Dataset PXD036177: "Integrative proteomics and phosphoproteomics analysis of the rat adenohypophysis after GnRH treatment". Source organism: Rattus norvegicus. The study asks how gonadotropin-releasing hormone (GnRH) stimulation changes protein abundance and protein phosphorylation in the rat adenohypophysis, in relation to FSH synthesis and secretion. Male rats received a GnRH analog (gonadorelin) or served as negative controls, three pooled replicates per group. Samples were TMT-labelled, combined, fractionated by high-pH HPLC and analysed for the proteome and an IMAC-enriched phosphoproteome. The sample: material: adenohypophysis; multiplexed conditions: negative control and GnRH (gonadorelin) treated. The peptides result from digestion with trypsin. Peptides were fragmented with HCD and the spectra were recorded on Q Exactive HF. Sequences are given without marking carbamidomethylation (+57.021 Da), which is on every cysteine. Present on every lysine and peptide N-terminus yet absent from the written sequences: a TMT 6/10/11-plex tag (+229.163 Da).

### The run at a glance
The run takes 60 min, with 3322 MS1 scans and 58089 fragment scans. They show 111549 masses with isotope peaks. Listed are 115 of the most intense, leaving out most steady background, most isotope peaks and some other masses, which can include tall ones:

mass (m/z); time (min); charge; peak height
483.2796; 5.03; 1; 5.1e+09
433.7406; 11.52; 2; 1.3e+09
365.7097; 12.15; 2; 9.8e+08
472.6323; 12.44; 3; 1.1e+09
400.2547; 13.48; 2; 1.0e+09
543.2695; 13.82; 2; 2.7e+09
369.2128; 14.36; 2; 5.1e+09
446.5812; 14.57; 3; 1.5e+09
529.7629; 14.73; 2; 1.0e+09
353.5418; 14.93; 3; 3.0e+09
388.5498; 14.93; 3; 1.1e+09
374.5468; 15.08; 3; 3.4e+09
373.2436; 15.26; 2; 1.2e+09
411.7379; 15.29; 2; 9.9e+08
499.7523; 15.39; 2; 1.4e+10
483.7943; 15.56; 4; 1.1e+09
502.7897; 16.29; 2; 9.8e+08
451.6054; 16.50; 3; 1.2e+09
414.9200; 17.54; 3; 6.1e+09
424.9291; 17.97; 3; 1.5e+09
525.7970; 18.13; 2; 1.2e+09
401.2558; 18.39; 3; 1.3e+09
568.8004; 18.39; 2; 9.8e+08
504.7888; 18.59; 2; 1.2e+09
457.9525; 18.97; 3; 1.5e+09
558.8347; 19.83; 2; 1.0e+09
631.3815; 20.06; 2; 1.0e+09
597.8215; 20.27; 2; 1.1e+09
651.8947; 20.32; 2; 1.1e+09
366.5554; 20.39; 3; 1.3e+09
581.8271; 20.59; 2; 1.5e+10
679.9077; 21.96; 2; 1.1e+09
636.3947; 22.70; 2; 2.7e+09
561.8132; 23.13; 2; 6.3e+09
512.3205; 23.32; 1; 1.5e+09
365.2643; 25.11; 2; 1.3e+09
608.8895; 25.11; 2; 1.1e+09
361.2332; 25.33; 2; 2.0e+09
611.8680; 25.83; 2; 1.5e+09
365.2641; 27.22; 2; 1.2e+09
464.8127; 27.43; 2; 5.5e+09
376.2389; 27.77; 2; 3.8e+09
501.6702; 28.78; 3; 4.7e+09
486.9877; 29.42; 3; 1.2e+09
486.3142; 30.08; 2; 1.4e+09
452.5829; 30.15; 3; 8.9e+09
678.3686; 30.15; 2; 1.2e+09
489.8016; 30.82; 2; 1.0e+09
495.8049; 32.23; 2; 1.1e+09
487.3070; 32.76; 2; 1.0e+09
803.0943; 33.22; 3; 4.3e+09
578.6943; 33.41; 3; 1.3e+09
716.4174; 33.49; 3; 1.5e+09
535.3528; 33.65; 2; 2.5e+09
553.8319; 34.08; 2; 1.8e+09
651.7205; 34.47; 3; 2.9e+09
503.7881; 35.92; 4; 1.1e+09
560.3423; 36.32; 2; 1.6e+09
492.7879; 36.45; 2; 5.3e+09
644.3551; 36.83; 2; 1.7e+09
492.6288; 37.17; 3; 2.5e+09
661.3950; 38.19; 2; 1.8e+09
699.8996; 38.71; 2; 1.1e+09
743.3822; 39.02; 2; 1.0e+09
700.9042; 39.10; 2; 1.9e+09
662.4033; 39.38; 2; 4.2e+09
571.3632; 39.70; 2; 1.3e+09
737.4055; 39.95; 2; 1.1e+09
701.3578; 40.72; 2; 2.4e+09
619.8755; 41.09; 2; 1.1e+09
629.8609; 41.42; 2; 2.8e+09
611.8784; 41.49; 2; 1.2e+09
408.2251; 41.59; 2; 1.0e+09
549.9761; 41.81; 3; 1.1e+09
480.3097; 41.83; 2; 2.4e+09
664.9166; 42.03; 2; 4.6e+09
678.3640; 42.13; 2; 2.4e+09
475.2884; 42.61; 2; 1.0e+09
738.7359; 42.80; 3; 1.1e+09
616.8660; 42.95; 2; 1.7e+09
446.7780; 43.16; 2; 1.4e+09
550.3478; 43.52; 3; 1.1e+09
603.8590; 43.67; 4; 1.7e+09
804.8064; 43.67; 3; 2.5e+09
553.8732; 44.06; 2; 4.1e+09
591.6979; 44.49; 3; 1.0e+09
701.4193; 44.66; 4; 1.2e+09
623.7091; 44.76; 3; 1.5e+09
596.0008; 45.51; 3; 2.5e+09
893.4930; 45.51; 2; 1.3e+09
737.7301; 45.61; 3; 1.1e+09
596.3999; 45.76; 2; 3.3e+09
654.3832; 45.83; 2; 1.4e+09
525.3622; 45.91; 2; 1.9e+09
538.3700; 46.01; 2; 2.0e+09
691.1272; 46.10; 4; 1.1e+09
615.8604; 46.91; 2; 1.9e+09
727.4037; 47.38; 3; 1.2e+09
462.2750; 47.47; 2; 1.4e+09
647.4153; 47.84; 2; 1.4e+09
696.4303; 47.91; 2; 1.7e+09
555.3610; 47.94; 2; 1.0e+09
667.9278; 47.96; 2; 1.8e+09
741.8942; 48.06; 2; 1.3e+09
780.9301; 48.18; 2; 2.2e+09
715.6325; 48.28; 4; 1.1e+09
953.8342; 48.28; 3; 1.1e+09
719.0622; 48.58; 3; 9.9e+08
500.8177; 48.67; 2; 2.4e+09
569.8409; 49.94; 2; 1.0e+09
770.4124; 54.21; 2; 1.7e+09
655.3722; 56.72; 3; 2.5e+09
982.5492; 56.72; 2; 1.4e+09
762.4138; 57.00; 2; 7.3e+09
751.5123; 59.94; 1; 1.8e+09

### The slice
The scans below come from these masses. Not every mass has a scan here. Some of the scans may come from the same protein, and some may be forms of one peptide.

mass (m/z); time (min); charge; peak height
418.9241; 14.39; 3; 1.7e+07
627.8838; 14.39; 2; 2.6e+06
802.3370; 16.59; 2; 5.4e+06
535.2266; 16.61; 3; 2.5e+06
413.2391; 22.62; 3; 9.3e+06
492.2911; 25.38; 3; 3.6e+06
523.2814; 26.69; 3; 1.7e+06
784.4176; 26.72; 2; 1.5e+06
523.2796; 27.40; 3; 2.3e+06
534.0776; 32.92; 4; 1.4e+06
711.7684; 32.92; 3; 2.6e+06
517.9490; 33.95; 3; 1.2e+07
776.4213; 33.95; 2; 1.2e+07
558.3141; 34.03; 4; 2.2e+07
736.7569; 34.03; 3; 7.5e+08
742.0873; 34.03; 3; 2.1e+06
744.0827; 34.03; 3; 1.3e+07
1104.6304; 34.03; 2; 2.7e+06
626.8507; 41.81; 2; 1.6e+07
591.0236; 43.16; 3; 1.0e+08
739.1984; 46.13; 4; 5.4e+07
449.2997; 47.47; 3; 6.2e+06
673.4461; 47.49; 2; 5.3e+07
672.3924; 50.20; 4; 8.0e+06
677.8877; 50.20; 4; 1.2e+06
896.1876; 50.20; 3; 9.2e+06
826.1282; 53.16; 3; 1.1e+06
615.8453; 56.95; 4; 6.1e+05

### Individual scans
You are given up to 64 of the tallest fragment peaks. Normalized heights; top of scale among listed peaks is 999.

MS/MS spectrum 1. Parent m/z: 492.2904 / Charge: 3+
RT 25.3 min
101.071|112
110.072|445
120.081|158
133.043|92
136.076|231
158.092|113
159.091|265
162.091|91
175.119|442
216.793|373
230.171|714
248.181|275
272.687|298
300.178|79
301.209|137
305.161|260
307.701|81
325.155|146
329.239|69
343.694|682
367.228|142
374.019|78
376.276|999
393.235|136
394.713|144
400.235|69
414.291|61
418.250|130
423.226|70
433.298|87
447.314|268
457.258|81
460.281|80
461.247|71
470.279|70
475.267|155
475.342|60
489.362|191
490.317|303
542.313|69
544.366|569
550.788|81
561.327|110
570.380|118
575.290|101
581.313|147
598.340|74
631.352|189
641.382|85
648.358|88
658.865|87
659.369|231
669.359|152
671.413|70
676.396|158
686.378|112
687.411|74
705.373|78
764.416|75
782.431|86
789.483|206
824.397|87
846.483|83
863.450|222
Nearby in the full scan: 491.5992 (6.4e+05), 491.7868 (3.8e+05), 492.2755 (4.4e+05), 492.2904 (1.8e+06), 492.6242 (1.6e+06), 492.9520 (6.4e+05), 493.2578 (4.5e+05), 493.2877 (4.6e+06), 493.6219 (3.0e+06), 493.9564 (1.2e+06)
Fragment ions: y1 = 376.276; y2 = 490.317; y3 = 676.396; y4 = 789.483; b4 = 686.378; b4 2+ = 343.694; b5 2+ = 400.235; y3-NH3 = 659.369; b4-NH3 = 669.359; b5-NH3 = 782.431; Q immonium = 101.071; W immonium = 159.091; whole tag = 230.171
Peptide: RQGDIWNK
Certainty: 0.95
Protein: Stalled ribosome sensor GCN1 (Gcn1, F1LRI5)

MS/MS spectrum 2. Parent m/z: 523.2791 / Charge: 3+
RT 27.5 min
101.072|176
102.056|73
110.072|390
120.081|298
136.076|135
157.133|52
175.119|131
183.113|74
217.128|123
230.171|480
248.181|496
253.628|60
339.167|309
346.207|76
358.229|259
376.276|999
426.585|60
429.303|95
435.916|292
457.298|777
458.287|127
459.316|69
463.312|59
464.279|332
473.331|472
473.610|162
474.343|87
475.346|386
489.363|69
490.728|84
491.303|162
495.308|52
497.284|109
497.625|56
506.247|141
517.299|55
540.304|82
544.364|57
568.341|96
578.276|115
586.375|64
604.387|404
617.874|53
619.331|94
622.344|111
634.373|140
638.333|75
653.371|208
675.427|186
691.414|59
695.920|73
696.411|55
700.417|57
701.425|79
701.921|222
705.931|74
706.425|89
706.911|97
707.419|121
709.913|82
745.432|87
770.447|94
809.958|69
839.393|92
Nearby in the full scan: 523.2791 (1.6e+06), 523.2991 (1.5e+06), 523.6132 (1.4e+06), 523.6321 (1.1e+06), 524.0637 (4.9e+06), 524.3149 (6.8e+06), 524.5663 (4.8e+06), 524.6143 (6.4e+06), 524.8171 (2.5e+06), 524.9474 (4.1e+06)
Fragment ions: y1 = 376.276; y2 = 491.303; y3 = 622.344; b2 = 506.247; b3 = 619.331; Q immonium = 101.072; E immonium = 102.056; whole tag = 230.171
Peptide: EM(+15.99)LQAQMDK
Certainty: 0.90
Protein: Stalled ribosome sensor GCN1 (Gcn1, F1LRI5)

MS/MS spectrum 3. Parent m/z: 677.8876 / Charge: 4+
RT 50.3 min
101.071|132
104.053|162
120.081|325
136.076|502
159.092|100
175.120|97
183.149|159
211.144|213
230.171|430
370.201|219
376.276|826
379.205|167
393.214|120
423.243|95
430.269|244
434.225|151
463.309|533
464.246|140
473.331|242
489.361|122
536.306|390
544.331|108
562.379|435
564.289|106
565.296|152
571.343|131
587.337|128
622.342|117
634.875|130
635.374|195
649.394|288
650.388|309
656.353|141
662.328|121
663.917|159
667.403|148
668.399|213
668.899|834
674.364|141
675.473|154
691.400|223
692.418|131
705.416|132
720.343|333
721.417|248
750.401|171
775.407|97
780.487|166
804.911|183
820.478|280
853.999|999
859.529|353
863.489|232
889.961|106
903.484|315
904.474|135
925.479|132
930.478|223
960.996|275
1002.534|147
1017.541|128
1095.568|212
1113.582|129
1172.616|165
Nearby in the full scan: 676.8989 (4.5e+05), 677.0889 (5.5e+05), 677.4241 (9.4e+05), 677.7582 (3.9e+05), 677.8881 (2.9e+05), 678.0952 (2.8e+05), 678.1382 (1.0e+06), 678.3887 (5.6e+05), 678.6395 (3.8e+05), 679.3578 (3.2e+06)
Fragment ions: y1 = 376.276; y2 = 463.309; y3 = 562.379; y4 = 675.473; y12 2+ = 705.416; y15 2+ = 853.999; b4 = 587.337; b5 = 674.364; b6 = 775.407; b7 = 903.484; b8 = 1002.534; b5-H2O = 656.353; Q immonium = 101.071; whole tag = 230.171
Peptide: AASQSTQVPTVTEGVAAALLVSK plus a sodium ion in place of a proton (+21.982 Da), site not determined
Certainty: 0.40
Next best: anything else 0.60
Protein: Stalled ribosome sensor GCN1 (Gcn1, F1LRI5), if the peptide is right

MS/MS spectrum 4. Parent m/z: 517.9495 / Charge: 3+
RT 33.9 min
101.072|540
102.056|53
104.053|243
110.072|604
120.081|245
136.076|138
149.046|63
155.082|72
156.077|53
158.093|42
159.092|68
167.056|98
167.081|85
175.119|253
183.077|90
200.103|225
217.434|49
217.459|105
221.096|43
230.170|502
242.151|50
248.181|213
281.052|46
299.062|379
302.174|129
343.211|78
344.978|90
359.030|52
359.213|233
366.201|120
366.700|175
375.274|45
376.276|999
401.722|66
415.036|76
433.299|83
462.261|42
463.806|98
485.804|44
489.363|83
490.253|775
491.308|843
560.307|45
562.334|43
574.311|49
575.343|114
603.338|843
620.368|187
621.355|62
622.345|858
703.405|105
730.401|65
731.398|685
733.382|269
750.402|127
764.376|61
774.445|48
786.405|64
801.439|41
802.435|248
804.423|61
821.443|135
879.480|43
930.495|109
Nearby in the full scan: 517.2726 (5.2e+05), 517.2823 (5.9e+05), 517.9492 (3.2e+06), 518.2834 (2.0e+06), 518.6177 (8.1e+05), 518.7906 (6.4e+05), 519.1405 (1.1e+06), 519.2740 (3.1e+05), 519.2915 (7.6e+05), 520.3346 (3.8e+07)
Compared with scan 2, this peptide measures about 15.99 Da lighter. Shared peaks include scan 2's y1, y2 and y3. Shifted by that mass: scan 2's b2 to 490.253, b3 to 603.338.
Fragment ions: y1 = 376.276; y2 = 491.308; y3 = 622.345; y4 = 750.402; y5 = 821.443; b1 = 359.213; b2 = 490.253; b3 = 603.338; b4 = 731.398; b5 = 802.435; b6 = 930.495; y4-NH3 = 733.382; y4-H2O 2+ = 366.700; a2 = 462.261; a3 = 575.343; a4 = 703.405; a5 = 774.445; internal QA = 200.103; internal LQ = 242.151; Q immonium = 101.072; E immonium = 102.056; M immonium = 104.053; whole tag = 230.170
Peptide: EMLQAQMDK
Certainty: 0.99
Protein: Stalled ribosome sensor GCN1 (Gcn1, F1LRI5)

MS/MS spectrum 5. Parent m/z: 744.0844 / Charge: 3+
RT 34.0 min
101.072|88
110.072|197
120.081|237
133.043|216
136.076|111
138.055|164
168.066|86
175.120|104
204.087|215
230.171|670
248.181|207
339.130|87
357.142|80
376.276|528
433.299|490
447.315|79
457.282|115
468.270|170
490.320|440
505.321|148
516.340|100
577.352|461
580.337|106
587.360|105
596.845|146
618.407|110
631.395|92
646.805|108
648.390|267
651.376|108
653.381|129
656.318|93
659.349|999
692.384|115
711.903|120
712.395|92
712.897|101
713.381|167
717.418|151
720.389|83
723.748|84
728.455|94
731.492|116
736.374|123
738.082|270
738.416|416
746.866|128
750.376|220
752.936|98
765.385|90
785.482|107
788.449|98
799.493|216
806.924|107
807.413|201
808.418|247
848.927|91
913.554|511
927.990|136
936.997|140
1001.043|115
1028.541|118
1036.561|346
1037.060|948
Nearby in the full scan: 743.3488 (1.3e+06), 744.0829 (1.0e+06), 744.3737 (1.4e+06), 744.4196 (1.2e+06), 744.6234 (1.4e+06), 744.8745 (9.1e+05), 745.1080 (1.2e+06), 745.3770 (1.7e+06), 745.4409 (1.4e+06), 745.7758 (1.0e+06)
Fragment ions: y1 = 376.276; y2 = 505.321; y3 = 618.407; y4 = 731.492; y9 2+ = 659.349; y11 2+ = 765.385; b4 = 913.554; b4 2+ = 457.282; b9 2+ = 750.376; b10 2+ = 806.924; b12 2+ = 927.990; parent-H2O 3+ = 738.082; parent-NH3 3+ = 738.416; Q immonium = 101.072; Y immonium = 136.076; whole tag = 230.171
Peptide: KNPDSQYGELIEK plus a sodium ion in place of a proton (+21.982 Da), site not determined
Certainty: 0.90
Protein: UMP-CMP kinase (Cmpk1, Q4KM73)

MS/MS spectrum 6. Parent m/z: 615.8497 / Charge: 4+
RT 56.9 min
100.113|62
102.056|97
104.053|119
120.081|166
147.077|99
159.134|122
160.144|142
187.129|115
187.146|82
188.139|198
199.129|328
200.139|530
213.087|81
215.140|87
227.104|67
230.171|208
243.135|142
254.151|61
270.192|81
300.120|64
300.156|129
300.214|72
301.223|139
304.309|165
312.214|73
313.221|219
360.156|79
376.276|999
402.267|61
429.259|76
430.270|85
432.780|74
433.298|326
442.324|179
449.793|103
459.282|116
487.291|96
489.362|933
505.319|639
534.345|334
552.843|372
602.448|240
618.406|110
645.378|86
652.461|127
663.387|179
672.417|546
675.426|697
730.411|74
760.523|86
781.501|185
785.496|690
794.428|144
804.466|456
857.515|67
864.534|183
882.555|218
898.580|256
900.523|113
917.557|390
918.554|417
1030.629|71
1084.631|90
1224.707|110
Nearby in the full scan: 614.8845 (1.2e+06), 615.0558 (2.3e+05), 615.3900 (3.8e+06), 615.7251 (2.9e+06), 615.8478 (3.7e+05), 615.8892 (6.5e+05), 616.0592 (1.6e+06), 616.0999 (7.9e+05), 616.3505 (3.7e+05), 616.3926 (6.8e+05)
Fragment ions: y1 = 376.276; y2 = 433.298; y3 = 534.345; y4 = 663.387; y5 = 794.428; b2 = 442.324; b4 = 652.461; b5 = 781.501; b6 = 882.555; y4-H2O = 645.378; b6-H2O = 864.534; internal EVM = 360.156; E immonium = 102.056; M immonium = 104.053; whole tag = 230.171
Peptide: VLPLETLVTDAGEVMETGK
Certainty: 0.99
Protein: Stalled ribosome sensor GCN1 (Gcn1, F1LRI5)

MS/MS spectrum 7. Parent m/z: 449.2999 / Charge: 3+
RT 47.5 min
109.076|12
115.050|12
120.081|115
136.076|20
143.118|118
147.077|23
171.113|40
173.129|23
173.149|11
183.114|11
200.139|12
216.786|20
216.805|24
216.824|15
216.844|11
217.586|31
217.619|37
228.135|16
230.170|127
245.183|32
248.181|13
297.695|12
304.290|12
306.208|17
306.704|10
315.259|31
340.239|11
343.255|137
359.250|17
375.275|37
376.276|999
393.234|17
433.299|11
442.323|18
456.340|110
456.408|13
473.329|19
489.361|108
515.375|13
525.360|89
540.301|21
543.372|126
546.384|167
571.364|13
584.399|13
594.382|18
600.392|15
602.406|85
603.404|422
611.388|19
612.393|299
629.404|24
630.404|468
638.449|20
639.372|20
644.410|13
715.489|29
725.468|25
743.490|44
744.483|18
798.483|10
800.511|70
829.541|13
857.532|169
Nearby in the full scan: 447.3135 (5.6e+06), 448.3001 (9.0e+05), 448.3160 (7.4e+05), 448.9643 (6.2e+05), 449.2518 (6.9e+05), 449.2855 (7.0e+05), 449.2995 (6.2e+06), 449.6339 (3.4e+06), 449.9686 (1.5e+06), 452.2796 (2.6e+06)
Fragment ions: y1 = 376.276; y2 = 489.361; y2 2+ = 245.183; y3 = 546.384; y4 = 603.404; b1 = 343.255; b2 = 456.340; b3 = 543.372; b4 = 630.404; b5 = 743.490; b6 = 800.511; b7 = 857.532; y1-NH3 = 359.250; b3-H2O = 525.360; b4-H2O = 612.393; a1 = 315.259; a3 = 515.375; a4 = 602.406; a5 = 715.489; a7 = 829.541; internal GG = 115.050; internal LG-CO = 143.118; internal LG = 171.113; internal LGG = 228.135; whole tag = 230.170
Peptide: LLSSLGGIK
Certainty: 0.99
Protein: Stalled ribosome sensor GCN1 (Gcn1, F1LRI5)

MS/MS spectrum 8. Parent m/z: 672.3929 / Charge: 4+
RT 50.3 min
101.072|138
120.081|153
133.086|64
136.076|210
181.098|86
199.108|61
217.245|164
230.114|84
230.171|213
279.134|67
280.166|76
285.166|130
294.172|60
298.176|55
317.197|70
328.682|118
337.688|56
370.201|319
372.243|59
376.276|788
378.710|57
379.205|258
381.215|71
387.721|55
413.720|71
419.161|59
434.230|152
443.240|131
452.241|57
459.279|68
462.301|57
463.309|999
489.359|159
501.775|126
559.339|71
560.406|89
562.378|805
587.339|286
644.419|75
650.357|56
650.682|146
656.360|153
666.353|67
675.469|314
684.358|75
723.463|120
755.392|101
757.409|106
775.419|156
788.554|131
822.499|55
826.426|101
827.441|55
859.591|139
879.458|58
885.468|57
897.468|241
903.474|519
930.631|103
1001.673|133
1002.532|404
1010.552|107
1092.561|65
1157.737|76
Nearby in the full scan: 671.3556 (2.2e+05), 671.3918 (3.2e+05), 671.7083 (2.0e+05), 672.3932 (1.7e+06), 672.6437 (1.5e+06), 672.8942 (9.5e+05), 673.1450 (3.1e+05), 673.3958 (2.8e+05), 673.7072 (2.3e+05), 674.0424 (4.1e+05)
Fragment ions: y1 = 376.276; y2 = 463.309; y3 = 562.378; y4 = 675.469; y5 = 788.554; y6 = 859.591; y7 = 930.631; y8 = 1001.673; y10 = 1157.737; b2 = 372.243; b3 = 459.279; b4 = 587.339; b6 = 775.419; b7 = 903.474; b8 = 1002.532; b5-H2O = 656.360; b6-H2O = 757.409; b7-H2O = 885.468; a4 = 559.339; internal PT-H2O = 181.098; internal PT = 199.108; internal TQ = 230.114; internal VPT-H2O = 280.166; internal VPT = 298.176; Q immonium = 101.072; whole tag = 230.171
Peptide: AASQSTQVPTVTEGVAAALLVSK
Certainty: 0.99
Protein: Stalled ribosome sensor GCN1 (Gcn1, F1LRI5)

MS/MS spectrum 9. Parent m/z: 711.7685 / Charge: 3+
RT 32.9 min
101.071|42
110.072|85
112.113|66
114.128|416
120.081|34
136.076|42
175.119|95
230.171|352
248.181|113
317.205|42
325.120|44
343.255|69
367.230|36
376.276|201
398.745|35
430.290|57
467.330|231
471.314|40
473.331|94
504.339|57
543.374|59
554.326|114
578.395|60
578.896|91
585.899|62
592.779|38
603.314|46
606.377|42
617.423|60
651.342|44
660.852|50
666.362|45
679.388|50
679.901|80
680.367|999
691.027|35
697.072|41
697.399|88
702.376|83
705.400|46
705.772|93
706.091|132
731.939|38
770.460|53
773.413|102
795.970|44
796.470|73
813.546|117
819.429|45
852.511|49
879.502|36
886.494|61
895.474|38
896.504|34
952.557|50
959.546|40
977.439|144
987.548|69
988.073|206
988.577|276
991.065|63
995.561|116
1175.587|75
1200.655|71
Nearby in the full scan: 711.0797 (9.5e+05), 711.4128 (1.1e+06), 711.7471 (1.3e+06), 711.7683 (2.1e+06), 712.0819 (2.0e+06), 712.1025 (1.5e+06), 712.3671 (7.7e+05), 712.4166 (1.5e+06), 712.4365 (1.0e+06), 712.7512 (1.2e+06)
Fragment ions: y1 = 376.276; y4 2+ = 467.330; y9 2+ = 731.939; y10 2+ = 795.970; y11 2+ = 852.511; b1 = 317.205; b2 = 430.290; b3 = 543.374; b9 = 1200.655; y8-NH3 2+ = 679.901; parent-H2O 3+ = 705.772; parent-NH3 3+ = 706.091; Q immonium = 101.071; whole tag = 230.171; y10 2+ M+1 = 796.470
Peptide: SIIQSAQQDSIKK
Certainty: 0.99
Protein: Stalled ribosome sensor GCN1 (Gcn1, F1LRI5)

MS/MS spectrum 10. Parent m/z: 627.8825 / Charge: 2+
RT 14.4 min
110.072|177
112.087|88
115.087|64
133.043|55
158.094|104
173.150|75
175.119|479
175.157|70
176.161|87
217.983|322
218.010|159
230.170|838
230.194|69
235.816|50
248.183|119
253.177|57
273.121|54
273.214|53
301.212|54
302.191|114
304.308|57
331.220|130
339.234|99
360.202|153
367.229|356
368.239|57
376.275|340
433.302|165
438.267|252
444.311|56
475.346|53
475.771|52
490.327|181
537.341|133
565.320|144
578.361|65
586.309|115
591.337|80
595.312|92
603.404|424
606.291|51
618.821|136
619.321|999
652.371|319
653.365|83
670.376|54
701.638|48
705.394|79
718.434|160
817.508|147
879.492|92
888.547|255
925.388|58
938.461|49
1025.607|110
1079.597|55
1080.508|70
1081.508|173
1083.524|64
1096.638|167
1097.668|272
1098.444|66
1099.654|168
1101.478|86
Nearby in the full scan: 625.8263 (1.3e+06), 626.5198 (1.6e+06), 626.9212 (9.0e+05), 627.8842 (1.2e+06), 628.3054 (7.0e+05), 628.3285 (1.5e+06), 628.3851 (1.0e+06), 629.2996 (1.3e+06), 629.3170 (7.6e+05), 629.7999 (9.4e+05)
Fragment ions: y1 = 376.275; y2 = 475.346; y4 = 603.404; y5 = 718.434; y6 = 817.508; y7 = 888.547; b1 = 367.229; b2 = 438.267; b3 = 537.341; b4 = 652.371; b7 = 879.492; a1 = 339.234; H immonium = 110.072; whole tag = 230.170
Peptide: HAVDGAVK
Certainty: 0.99
Protein: Stalled ribosome sensor GCN1 (Gcn1, F1LRI5)

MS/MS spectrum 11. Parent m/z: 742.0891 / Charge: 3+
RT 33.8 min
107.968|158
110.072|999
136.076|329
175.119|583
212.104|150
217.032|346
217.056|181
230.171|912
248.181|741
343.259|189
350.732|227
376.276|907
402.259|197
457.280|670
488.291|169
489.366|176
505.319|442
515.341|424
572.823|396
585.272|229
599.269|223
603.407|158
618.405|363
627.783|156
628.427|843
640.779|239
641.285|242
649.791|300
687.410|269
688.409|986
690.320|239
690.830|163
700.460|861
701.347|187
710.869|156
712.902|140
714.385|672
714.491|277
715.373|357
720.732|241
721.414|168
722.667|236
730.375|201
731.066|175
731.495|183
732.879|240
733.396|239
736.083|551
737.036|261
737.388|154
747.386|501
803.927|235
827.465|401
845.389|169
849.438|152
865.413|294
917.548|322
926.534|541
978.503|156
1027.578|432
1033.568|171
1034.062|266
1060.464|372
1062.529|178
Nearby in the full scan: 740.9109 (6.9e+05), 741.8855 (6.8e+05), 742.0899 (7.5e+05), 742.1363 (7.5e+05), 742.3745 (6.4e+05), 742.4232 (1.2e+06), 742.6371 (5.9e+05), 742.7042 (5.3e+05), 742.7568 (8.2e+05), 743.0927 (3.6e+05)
Fragment ions: nothing assigned
Peptide: unassigned

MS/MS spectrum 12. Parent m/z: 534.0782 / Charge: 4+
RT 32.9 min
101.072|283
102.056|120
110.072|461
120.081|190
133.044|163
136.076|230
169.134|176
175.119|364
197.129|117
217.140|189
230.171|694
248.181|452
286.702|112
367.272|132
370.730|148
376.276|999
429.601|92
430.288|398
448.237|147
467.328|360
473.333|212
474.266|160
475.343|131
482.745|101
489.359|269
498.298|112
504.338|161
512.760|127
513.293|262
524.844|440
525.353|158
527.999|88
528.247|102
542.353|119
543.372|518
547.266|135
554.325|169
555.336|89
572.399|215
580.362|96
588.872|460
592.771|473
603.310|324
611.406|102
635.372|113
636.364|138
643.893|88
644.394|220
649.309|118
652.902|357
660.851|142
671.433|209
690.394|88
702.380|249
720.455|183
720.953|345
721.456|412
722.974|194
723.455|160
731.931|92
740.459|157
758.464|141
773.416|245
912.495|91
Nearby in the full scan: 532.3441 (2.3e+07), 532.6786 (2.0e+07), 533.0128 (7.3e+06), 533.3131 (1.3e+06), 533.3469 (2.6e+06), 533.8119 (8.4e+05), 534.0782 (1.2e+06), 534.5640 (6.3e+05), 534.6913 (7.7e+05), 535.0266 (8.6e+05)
Same neutral mass as scan 9, in a different charge state and at about the same time. Shared peaks include that scan's b2, b3, y1, y4 2+ and y9 2+.
Fragment ions: y1 = 376.276; y2 2+ = 367.272; y4 2+ = 467.328; y5 2+ = 524.844; y6 2+ = 588.872; y7 2+ = 652.902; y9 2+ = 731.931; b2 = 430.288; b3 = 543.372; b4 = 671.433; b5 = 758.464; y6-NH3 2+ = 580.362; y7-H2O 2+ = 643.893; y7-NH3 2+ = 644.394; b5-H2O = 740.459; Q immonium = 101.072; whole tag = 230.171
Peptide: SIIQSAQQDSIKK
Certainty: 0.99
Protein: Stalled ribosome sensor GCN1 (Gcn1, F1LRI5)

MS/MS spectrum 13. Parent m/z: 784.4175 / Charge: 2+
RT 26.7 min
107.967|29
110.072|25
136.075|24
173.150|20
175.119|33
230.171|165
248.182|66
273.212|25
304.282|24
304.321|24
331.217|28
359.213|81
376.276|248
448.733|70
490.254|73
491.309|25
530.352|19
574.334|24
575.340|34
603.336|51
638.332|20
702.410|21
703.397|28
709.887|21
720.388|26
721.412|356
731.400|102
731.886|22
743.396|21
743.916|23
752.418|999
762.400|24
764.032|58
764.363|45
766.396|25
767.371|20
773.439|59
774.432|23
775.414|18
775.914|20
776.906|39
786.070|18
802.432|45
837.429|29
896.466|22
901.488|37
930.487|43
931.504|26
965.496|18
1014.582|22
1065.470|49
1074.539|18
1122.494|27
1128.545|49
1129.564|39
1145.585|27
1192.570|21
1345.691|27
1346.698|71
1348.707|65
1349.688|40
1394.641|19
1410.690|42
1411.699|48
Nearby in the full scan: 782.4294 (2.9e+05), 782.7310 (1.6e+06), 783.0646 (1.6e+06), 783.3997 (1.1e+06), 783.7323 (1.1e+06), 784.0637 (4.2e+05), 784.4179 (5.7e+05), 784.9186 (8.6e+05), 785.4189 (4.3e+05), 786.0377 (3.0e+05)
Against scan 4, this peptide measures about 15.99 Da heavier. The peaks in common include scan 4's b1, b2, b3, b4, b5, b6, y1 and y2. Shifted by that mass: that scan's y3 to 638.332, y4 to 766.396, y5 to 837.429.
Fragment ions: y1 = 376.276; y2 = 491.309; y3 = 638.332; y4 = 766.396; y5 = 837.429; y6 = 965.496; b1 = 359.213; b2 = 490.254; b3 = 603.336; b4 = 731.400; b5 = 802.432; b6 = 930.487; b8 = 1192.570; y5-CH4SO = 773.439; y6-CH4SO = 901.488; y7-CH4SO = 1014.582; a1 = 331.217; a3 = 575.340; a4 = 703.397; parent-CH4SO 2+ = 752.418; parent-H2O 2+ = 775.414; parent-NH3 2+ = 775.914; whole tag = 230.171
Peptide: EMLQAQM(+15.99)DK
Certainty: 0.99
Protein: Stalled ribosome sensor GCN1 (Gcn1, F1LRI5)

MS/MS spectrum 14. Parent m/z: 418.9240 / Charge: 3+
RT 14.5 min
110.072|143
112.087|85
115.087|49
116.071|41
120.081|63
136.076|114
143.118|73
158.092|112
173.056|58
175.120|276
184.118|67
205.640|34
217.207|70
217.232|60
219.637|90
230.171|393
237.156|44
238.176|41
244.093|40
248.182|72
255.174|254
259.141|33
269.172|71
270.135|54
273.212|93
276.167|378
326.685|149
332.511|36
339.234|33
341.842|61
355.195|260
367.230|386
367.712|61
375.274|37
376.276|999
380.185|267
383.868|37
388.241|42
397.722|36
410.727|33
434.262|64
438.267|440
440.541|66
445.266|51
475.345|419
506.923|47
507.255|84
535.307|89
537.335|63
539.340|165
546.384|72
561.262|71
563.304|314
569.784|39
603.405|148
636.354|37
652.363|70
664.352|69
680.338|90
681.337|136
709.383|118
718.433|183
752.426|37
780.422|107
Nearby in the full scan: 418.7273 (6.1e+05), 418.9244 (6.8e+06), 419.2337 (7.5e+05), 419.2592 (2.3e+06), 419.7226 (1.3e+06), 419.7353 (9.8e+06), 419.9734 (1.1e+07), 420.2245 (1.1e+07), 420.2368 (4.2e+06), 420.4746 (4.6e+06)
Same neutral mass as scan 10, in a different charge state and at about the same time. The peaks in common include that scan's b1, b2, b3, b4, y1, y2, y4 and y5.
Fragment ions: y1 = 376.276; y2 = 475.345; y2 2+ = 238.176; y3 = 546.384; y4 = 603.405; y5 = 718.433; b1 = 367.230; b1 2+ = 184.118; b2 = 438.267; b2 2+ = 219.637; b3 = 537.335; b3 2+ = 269.172; b4 = 652.363; b4 2+ = 326.685; b5 = 709.383; b5 2+ = 355.195; b6 = 780.422; a1 = 339.234; a6 = 752.426; internal DG = 173.056; internal DGA = 244.093; H immonium = 110.072; whole tag = 230.171
Peptide: HAVDGAVK
Certainty: 0.99
Protein: Stalled ribosome sensor GCN1 (Gcn1, F1LRI5)

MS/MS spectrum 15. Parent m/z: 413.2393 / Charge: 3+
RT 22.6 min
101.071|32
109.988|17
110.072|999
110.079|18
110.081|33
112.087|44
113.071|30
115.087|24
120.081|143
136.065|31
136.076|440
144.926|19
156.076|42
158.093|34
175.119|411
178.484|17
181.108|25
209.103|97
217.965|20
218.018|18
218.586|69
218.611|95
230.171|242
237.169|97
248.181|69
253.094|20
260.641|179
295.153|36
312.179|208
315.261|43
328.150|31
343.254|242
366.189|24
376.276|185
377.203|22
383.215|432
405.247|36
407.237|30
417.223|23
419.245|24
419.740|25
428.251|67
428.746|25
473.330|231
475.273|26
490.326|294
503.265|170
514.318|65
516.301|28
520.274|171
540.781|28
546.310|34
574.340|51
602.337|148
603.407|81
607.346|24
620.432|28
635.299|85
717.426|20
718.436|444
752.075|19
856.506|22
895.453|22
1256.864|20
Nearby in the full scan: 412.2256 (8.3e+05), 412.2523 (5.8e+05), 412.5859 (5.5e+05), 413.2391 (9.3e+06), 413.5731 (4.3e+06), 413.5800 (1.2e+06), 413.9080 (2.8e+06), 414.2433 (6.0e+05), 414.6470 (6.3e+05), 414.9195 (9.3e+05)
Fragment ions: y1 = 175.119; y2 = 312.179; y3 = 383.215; y4 = 520.274; y4 2+ = 260.641; y5 = 635.299; y7 = 895.453; b1 = 343.254; b2 = 490.326; b3 = 603.407; b4 = 718.436; b5 2+ = 428.251; y1-NH3 = 158.093; y2-NH3 = 295.153; y3-NH3 = 366.189; b5-H2O 2+ = 419.245; a1 = 315.261; parent-H2O 3+ = 407.237; internal HA-CO = 181.108; internal HA = 209.103; internal DH = 253.094; H immonium = 110.072; R-NH3 immonium = 112.087; F immonium = 120.081; whole tag = 230.171
Peptide: LFLDHAHR
Certainty: 0.99
Protein: Stalled ribosome sensor GCN1 (Gcn1, F1LRI5)

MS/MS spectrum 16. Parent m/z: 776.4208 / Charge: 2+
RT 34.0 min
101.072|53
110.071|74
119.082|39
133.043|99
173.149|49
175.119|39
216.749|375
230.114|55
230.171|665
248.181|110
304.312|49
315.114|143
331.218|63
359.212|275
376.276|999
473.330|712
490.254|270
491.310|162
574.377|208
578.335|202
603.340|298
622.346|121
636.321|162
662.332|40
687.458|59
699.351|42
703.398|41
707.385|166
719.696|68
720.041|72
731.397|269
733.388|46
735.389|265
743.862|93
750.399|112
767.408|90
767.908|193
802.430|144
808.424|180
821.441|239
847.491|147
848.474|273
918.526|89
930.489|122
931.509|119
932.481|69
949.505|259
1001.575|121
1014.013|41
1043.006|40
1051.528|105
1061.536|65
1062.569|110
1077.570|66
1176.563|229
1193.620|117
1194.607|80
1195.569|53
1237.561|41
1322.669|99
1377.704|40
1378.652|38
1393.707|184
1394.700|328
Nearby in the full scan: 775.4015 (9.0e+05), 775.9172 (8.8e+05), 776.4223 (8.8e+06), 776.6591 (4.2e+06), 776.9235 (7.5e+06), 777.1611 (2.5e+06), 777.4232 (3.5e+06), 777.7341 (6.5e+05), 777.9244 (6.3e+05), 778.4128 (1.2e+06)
Same neutral mass as scan 4, in a different charge state and at about the same time. The peaks in common include scan 4's b4, b5, b6, y1, y2, y3, y4 and y5.
Fragment ions: y1 = 376.276; y2 = 491.310; y3 = 622.346; y4 = 750.399; y5 = 821.441; y6 = 949.505; y7 = 1062.569; y8 = 1193.620; b1 = 359.212; b2 = 490.254; b3 = 603.340; b4 = 731.397; b5 = 802.430; b6 = 930.489; b7 = 1061.536; b8 = 1176.563; y4-NH3 = 733.388; y6-NH3 = 932.481; a1 = 331.218; a4 = 703.398; parent-H2O 2+ = 767.408; parent-NH3 2+ = 767.908; Q immonium = 101.072; whole tag = 230.171
Peptide: EMLQAQMDK
Certainty: 0.99
Protein: Stalled ribosome sensor GCN1 (Gcn1, F1LRI5)

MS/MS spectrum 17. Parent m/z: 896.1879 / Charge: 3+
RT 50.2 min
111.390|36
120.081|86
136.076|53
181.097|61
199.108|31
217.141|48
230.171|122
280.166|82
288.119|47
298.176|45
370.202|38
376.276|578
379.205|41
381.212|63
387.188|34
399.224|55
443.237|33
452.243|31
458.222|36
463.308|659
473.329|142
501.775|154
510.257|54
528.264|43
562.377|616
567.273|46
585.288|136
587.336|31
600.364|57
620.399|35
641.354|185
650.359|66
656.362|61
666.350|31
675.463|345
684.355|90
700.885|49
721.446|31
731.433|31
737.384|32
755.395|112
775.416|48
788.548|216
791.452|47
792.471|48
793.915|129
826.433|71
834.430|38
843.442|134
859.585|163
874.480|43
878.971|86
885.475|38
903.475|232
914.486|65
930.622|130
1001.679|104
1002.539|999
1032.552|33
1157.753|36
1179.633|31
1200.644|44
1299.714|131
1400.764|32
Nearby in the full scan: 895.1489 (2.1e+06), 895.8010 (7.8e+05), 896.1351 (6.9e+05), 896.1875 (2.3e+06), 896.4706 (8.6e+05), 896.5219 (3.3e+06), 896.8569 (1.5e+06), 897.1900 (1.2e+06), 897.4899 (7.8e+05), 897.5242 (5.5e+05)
Same neutral mass as scan 8, in a different charge state and at about the same time. Shared peaks include that scan's y1, y2, y3, y4, y5, y6, y7 and y10.
Fragment ions: y1 = 376.276; y2 = 463.308; y3 = 562.377; y4 = 675.463; y5 = 788.548; y6 = 859.585; y7 = 930.622; y10 = 1157.753; b4 = 587.336; b6 = 775.416; b7 = 903.475; b8 = 1002.539; b10 = 1200.644; b11 = 1299.714; b12 = 1400.764; b5-H2O = 656.362; internal PT-H2O = 181.097; internal PT = 199.108; internal VPT-H2O = 280.166; internal TEG = 288.119; internal VPT = 298.176; internal VTEG = 387.188; internal PTVT = 399.224; internal PTVTE = 528.264; internal PTVTEG = 585.288; whole tag = 230.171
Peptide: AASQSTQVPTVTEGVAAALLVSK
Certainty: 0.99
Protein: Stalled ribosome sensor GCN1 (Gcn1, F1LRI5)

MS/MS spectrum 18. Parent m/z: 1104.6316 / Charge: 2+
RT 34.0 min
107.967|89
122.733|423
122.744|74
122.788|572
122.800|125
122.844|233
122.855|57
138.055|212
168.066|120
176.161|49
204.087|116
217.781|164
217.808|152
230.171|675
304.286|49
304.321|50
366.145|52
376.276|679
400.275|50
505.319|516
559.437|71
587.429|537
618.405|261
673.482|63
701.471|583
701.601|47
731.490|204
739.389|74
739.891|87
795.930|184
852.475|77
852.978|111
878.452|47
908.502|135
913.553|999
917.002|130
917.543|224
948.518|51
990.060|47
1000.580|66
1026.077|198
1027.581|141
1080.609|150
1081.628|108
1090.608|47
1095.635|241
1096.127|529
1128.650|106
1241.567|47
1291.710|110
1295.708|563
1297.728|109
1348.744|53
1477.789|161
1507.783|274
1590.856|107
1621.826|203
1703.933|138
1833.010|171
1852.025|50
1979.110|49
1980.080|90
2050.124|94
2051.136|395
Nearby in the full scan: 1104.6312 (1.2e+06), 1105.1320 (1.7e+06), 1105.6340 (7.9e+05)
Against scan 5, the neutral mass is about 21.98 Da lighter. The peaks in common include that scan's b4, y1, y2, y3 and y4. Moved by the same mass, divided by the ion's charge: scan 5's b9 2+ to 739.389, b10 2+ to 795.930, b12 2+ to 917.002.
Fragment ions: y1 = 376.276; y2 = 505.319; y3 = 618.405; y4 = 731.490; y6 = 917.543; y7 = 1080.609; y9 = 1295.708; y11 = 1507.783; y12 = 1621.826; b1 = 587.429; b2 = 701.471; b4 = 913.553; b5 = 1000.580; b6 = 1128.650; b7 = 1291.710; b8 = 1348.744; b9 = 1477.789; b9 2+ = 739.389; b10 = 1590.856; b10 2+ = 795.930; b11 = 1703.933; b11 2+ = 852.475; b12 = 1833.010; b12 2+ = 917.002; a1 = 559.437; a2 = 673.482; parent-H2O 2+ = 1095.635; parent-NH3 2+ = 1096.127; whole tag = 230.171; b9 2+ M+1 = 739.891; b11 2+ M+1 = 852.978
Peptide: KNPDSQYGELIEK
Certainty: 0.99
Protein: UMP-CMP kinase (Cmpk1, Q4KM73)

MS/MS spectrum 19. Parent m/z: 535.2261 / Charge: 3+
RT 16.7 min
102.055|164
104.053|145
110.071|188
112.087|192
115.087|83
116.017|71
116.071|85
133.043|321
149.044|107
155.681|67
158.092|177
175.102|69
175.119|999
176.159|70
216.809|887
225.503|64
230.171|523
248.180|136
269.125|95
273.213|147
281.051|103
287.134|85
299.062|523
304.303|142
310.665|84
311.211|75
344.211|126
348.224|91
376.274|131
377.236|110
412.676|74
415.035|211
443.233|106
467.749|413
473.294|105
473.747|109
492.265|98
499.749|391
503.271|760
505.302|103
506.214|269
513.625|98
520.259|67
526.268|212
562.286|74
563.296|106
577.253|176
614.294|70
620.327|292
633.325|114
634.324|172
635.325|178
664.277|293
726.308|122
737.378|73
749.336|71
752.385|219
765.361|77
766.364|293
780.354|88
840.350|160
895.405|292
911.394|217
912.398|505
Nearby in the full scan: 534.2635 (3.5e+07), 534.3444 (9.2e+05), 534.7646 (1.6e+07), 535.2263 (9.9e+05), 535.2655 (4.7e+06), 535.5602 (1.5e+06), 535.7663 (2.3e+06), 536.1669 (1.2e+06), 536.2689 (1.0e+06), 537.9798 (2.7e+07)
Fragment ions: y1 = 175.119; y4 = 506.214; y5 = 577.253; y6 = 664.277; b1 = 377.236; b2 = 505.302; b3 = 620.327; b4 = 780.354; y1-NH3 = 158.092; R-NH3 immonium = 112.087; C(cam) immonium = 133.043; whole tag = 230.171
Peptide: FQDCCSAGNCR
Certainty: 0.95
Protein: Torsin-3A (Tor3a, Q5M936)

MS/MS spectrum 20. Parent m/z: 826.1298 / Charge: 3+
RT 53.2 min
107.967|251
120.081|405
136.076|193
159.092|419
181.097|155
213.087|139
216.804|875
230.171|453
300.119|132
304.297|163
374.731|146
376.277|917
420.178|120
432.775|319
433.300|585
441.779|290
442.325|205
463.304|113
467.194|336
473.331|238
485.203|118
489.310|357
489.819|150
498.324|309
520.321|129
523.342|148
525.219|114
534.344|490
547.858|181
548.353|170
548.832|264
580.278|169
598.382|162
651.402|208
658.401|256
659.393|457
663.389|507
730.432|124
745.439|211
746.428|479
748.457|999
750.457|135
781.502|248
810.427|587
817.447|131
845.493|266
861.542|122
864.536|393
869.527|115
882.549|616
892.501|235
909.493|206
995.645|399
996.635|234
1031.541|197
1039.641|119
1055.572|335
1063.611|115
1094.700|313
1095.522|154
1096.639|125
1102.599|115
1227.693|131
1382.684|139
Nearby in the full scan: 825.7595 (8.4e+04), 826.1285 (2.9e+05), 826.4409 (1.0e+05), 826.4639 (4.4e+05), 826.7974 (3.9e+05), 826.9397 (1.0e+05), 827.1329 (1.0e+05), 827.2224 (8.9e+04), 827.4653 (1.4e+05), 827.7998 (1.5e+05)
Compared with scan 6, the neutral mass is about 16.00 Da heavier. Shared peaks include that scan's b2, b5, b6, y1, y2, y3 and y4. Shifted by that mass: scan 6's y5 to 810.427.
Fragment ions: y1 = 376.277; y2 = 433.300; y3 = 534.344; y4 = 663.389; y5 = 810.427; y6 = 909.493; y11 = 1382.684; b2 = 442.325; b5 = 781.502; b6 = 882.549; b7 = 995.645; b8 = 1094.700; y5-CH4SO = 746.428; y6-CH4SO = 845.493; y9-CH4SO = 1102.599; b6-H2O = 864.536; whole tag = 230.171
Peptide: VLPLETLVTDAGEVM(+15.99)ETGK
Certainty: 0.99
Protein: Stalled ribosome sensor GCN1 (Gcn1, F1LRI5)
Probably mixed in: IIGLDQVAGMSETALPGAFK (3+), giving y2 = 523.342; y4 = 651.402; y5 = 748.457; y6 = 861.542; b6 = 869.527; b8 = 1039.641; b10 = 1227.693

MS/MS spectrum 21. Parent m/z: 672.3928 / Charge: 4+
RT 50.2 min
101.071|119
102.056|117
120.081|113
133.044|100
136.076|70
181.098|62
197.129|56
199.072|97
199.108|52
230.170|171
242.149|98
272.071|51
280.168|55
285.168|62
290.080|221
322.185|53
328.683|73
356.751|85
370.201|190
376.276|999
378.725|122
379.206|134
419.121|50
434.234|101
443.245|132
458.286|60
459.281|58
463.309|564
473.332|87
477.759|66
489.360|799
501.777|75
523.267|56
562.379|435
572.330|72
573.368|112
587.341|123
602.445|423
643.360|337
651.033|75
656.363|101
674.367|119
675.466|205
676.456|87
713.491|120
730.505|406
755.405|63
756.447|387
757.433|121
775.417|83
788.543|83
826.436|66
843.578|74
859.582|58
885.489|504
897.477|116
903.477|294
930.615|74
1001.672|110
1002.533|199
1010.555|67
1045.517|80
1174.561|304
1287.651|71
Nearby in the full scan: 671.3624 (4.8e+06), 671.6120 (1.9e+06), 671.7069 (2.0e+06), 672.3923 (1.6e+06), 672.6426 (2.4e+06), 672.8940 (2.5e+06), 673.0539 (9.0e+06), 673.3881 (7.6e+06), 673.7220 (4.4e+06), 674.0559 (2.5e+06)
The same neutral mass as scan 17, at another charge and at about the same time. Shared peaks include that scan's b8, y1, y2, y3, y4, y5, y6 and y7.
Fragment ions: y1 = 376.276; y2 = 463.309; y3 = 562.379; y4 = 675.466; y5 = 788.543; y6 = 859.582; y7 = 930.615; y8 = 1001.672; b3 = 459.281; b4 = 587.341; b5 = 674.367; b6 = 775.417; b7 = 903.477; b8 = 1002.533; b5-H2O = 656.363; internal VAA = 242.149; Q immonium = 101.071; E immonium = 102.056; whole tag = 230.170
Peptide: AASQSTQVPTVTEGVAAALLVSK
Certainty: 0.99
Protein: Stalled ribosome sensor GCN1 (Gcn1, F1LRI5)
Probably mixed in: EVNALECEIQLLK (3+), giving b2 = 458.286; y2 = 489.360; y3 = 602.445; b4 = 643.360; y4 = 730.505; b5 = 756.447; b6 = 885.489; b7 = 1045.517; b8 = 1174.561; b9 = 1287.651

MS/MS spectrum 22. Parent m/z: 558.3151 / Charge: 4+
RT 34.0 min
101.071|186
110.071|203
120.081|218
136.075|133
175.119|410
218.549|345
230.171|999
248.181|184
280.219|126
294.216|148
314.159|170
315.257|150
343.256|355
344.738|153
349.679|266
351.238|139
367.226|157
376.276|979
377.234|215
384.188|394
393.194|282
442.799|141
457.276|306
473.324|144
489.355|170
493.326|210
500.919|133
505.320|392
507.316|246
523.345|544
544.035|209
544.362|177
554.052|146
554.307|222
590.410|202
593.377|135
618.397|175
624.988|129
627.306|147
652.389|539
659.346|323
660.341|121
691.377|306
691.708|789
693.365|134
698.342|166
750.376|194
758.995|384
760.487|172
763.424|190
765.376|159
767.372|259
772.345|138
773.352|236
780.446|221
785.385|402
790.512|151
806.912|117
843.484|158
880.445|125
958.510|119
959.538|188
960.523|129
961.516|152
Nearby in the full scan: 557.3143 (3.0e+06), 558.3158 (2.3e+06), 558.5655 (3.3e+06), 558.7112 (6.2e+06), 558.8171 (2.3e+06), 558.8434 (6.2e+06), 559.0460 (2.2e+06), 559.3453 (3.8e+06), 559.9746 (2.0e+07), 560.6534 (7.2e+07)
Same neutral mass as scan 5, at another charge and at about the same time. Recurring here: that scan's b4 2+, b9 2+, b10 2+, y1, y2, y3, y9 2+ and y11 2+.
Fragment ions: y1 = 376.276; y2 = 505.320; y3 = 618.397; y9 2+ = 659.346; y11 2+ = 765.376; b1 2+ = 294.216; b2 2+ = 351.238; b4 2+ = 457.276; b9 2+ = 750.376; b10 2+ = 806.912; parent-NH3 4+ = 554.052; Q immonium = 101.071; Y immonium = 136.075; whole tag = 230.171; parent-NH3 4+ M+1 = 554.307
Peptide: KNPDSQYGELIEK, carrying a sodium ion in place of a proton (+21.982 Da) at an undetermined site
Certainty: 0.90
Protein: UMP-CMP kinase (Cmpk1, Q4KM73)

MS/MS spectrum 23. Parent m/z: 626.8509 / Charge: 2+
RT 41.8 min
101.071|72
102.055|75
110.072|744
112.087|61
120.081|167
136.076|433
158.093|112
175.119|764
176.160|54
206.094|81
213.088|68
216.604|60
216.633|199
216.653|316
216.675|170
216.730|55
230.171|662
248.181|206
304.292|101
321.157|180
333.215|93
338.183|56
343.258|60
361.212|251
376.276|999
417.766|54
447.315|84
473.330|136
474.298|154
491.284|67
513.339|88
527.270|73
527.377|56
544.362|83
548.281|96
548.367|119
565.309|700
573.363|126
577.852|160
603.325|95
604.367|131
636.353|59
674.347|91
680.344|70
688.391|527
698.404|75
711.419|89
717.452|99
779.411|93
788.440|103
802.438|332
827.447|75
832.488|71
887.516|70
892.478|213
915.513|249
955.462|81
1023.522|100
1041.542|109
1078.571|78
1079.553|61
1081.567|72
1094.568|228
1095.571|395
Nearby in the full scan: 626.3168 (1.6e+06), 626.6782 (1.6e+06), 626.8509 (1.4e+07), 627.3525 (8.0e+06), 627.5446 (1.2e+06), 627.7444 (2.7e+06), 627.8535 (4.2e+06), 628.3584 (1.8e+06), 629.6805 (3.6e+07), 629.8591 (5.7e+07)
Fragment ions: y1 = 175.119; y2 = 338.183; y4 = 565.309; y5 = 680.344; y6 = 779.411; y7 = 892.478; b1 = 361.212; b2 = 474.298; b3 = 573.363; b4 = 688.391; b5 = 802.438; b6 = 915.513; b7 = 1078.571; y1-NH3 = 158.093; y2-NH3 = 321.157; y4-NH3 = 548.281; a1 = 333.215; R-NH3 immonium = 112.087; Y immonium = 136.076; whole tag = 230.171
Peptide: MLVDNLYR
Certainty: 0.99
Protein: Torsin-3A (Tor3a, Q5M936)

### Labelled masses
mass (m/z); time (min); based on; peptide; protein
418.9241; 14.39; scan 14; HAVDGAVK; Gcn1
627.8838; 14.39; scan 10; HAVDGAVK; Gcn1
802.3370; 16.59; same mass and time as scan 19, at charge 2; FQDCCSAGNCR; Tor3a
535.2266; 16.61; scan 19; FQDCCSAGNCR; Tor3a
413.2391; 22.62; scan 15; LFLDHAHR; Gcn1
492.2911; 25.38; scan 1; RQGDIWNK; Gcn1
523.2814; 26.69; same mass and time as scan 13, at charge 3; EMLQAQM(+15.99)DK; Gcn1
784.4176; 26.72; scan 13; EMLQAQM(+15.99)DK; Gcn1
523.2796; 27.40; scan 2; EM(+15.99)LQAQMDK; Gcn1
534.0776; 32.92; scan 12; SIIQSAQQDSIKK; Gcn1
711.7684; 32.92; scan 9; SIIQSAQQDSIKK; Gcn1
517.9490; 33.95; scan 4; EMLQAQMDK; Gcn1
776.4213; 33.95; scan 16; EMLQAQMDK; Gcn1
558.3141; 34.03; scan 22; KNPDSQYGELIEK with a sodium ion in place of a proton (+21.982 Da) (unlocalised); Cmpk1
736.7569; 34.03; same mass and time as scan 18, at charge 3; KNPDSQYGELIEK; Cmpk1
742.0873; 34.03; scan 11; unknown; -
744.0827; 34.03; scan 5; KNPDSQYGELIEK and a sodium ion in place of a proton (+21.982 Da), position not fixed by the fragments; Cmpk1
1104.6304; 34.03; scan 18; KNPDSQYGELIEK; Cmpk1
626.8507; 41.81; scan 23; MLVDNLYR; Tor3a
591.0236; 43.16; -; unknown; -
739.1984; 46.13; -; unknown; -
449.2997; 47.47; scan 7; LLSSLGGIK; Gcn1
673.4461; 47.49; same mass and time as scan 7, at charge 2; LLSSLGGIK; Gcn1
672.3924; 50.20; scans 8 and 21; AASQSTQVPTVTEGVAAALLVSK; Gcn1
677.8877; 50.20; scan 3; AASQSTQVPTVTEGVAAALLVSK and a sodium ion in place of a proton (+21.982 Da), position not fixed by the fragments (only a guess); Gcn1, if the peptide is right
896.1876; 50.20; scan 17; AASQSTQVPTVTEGVAAALLVSK; Gcn1
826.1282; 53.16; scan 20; VLPLETLVTDAGEVM(+15.99)ETGK; Gcn1
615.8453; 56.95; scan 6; VLPLETLVTDAGEVMETGK; Gcn1

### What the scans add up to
- Scans 1, 2, 4, 6, 7, 8, 9, 10, 12, 13, 14, 15, 16, 17, 20 and 21: 8 peptides of Stalled ribosome sensor GCN1 (Gcn1, F1LRI5). These scans cover residues 134-141, 160-167, 476-498, 549-556, 591-599, 617-635, 777-789 and 832-840 of its 2671 residues. Scan 3 may belong here too.
- Scans 19 and 23: 2 peptides of Torsin-3A (Tor3a, Q5M936). These scans cover residues 106-116 and 177-184 of its 395 residues.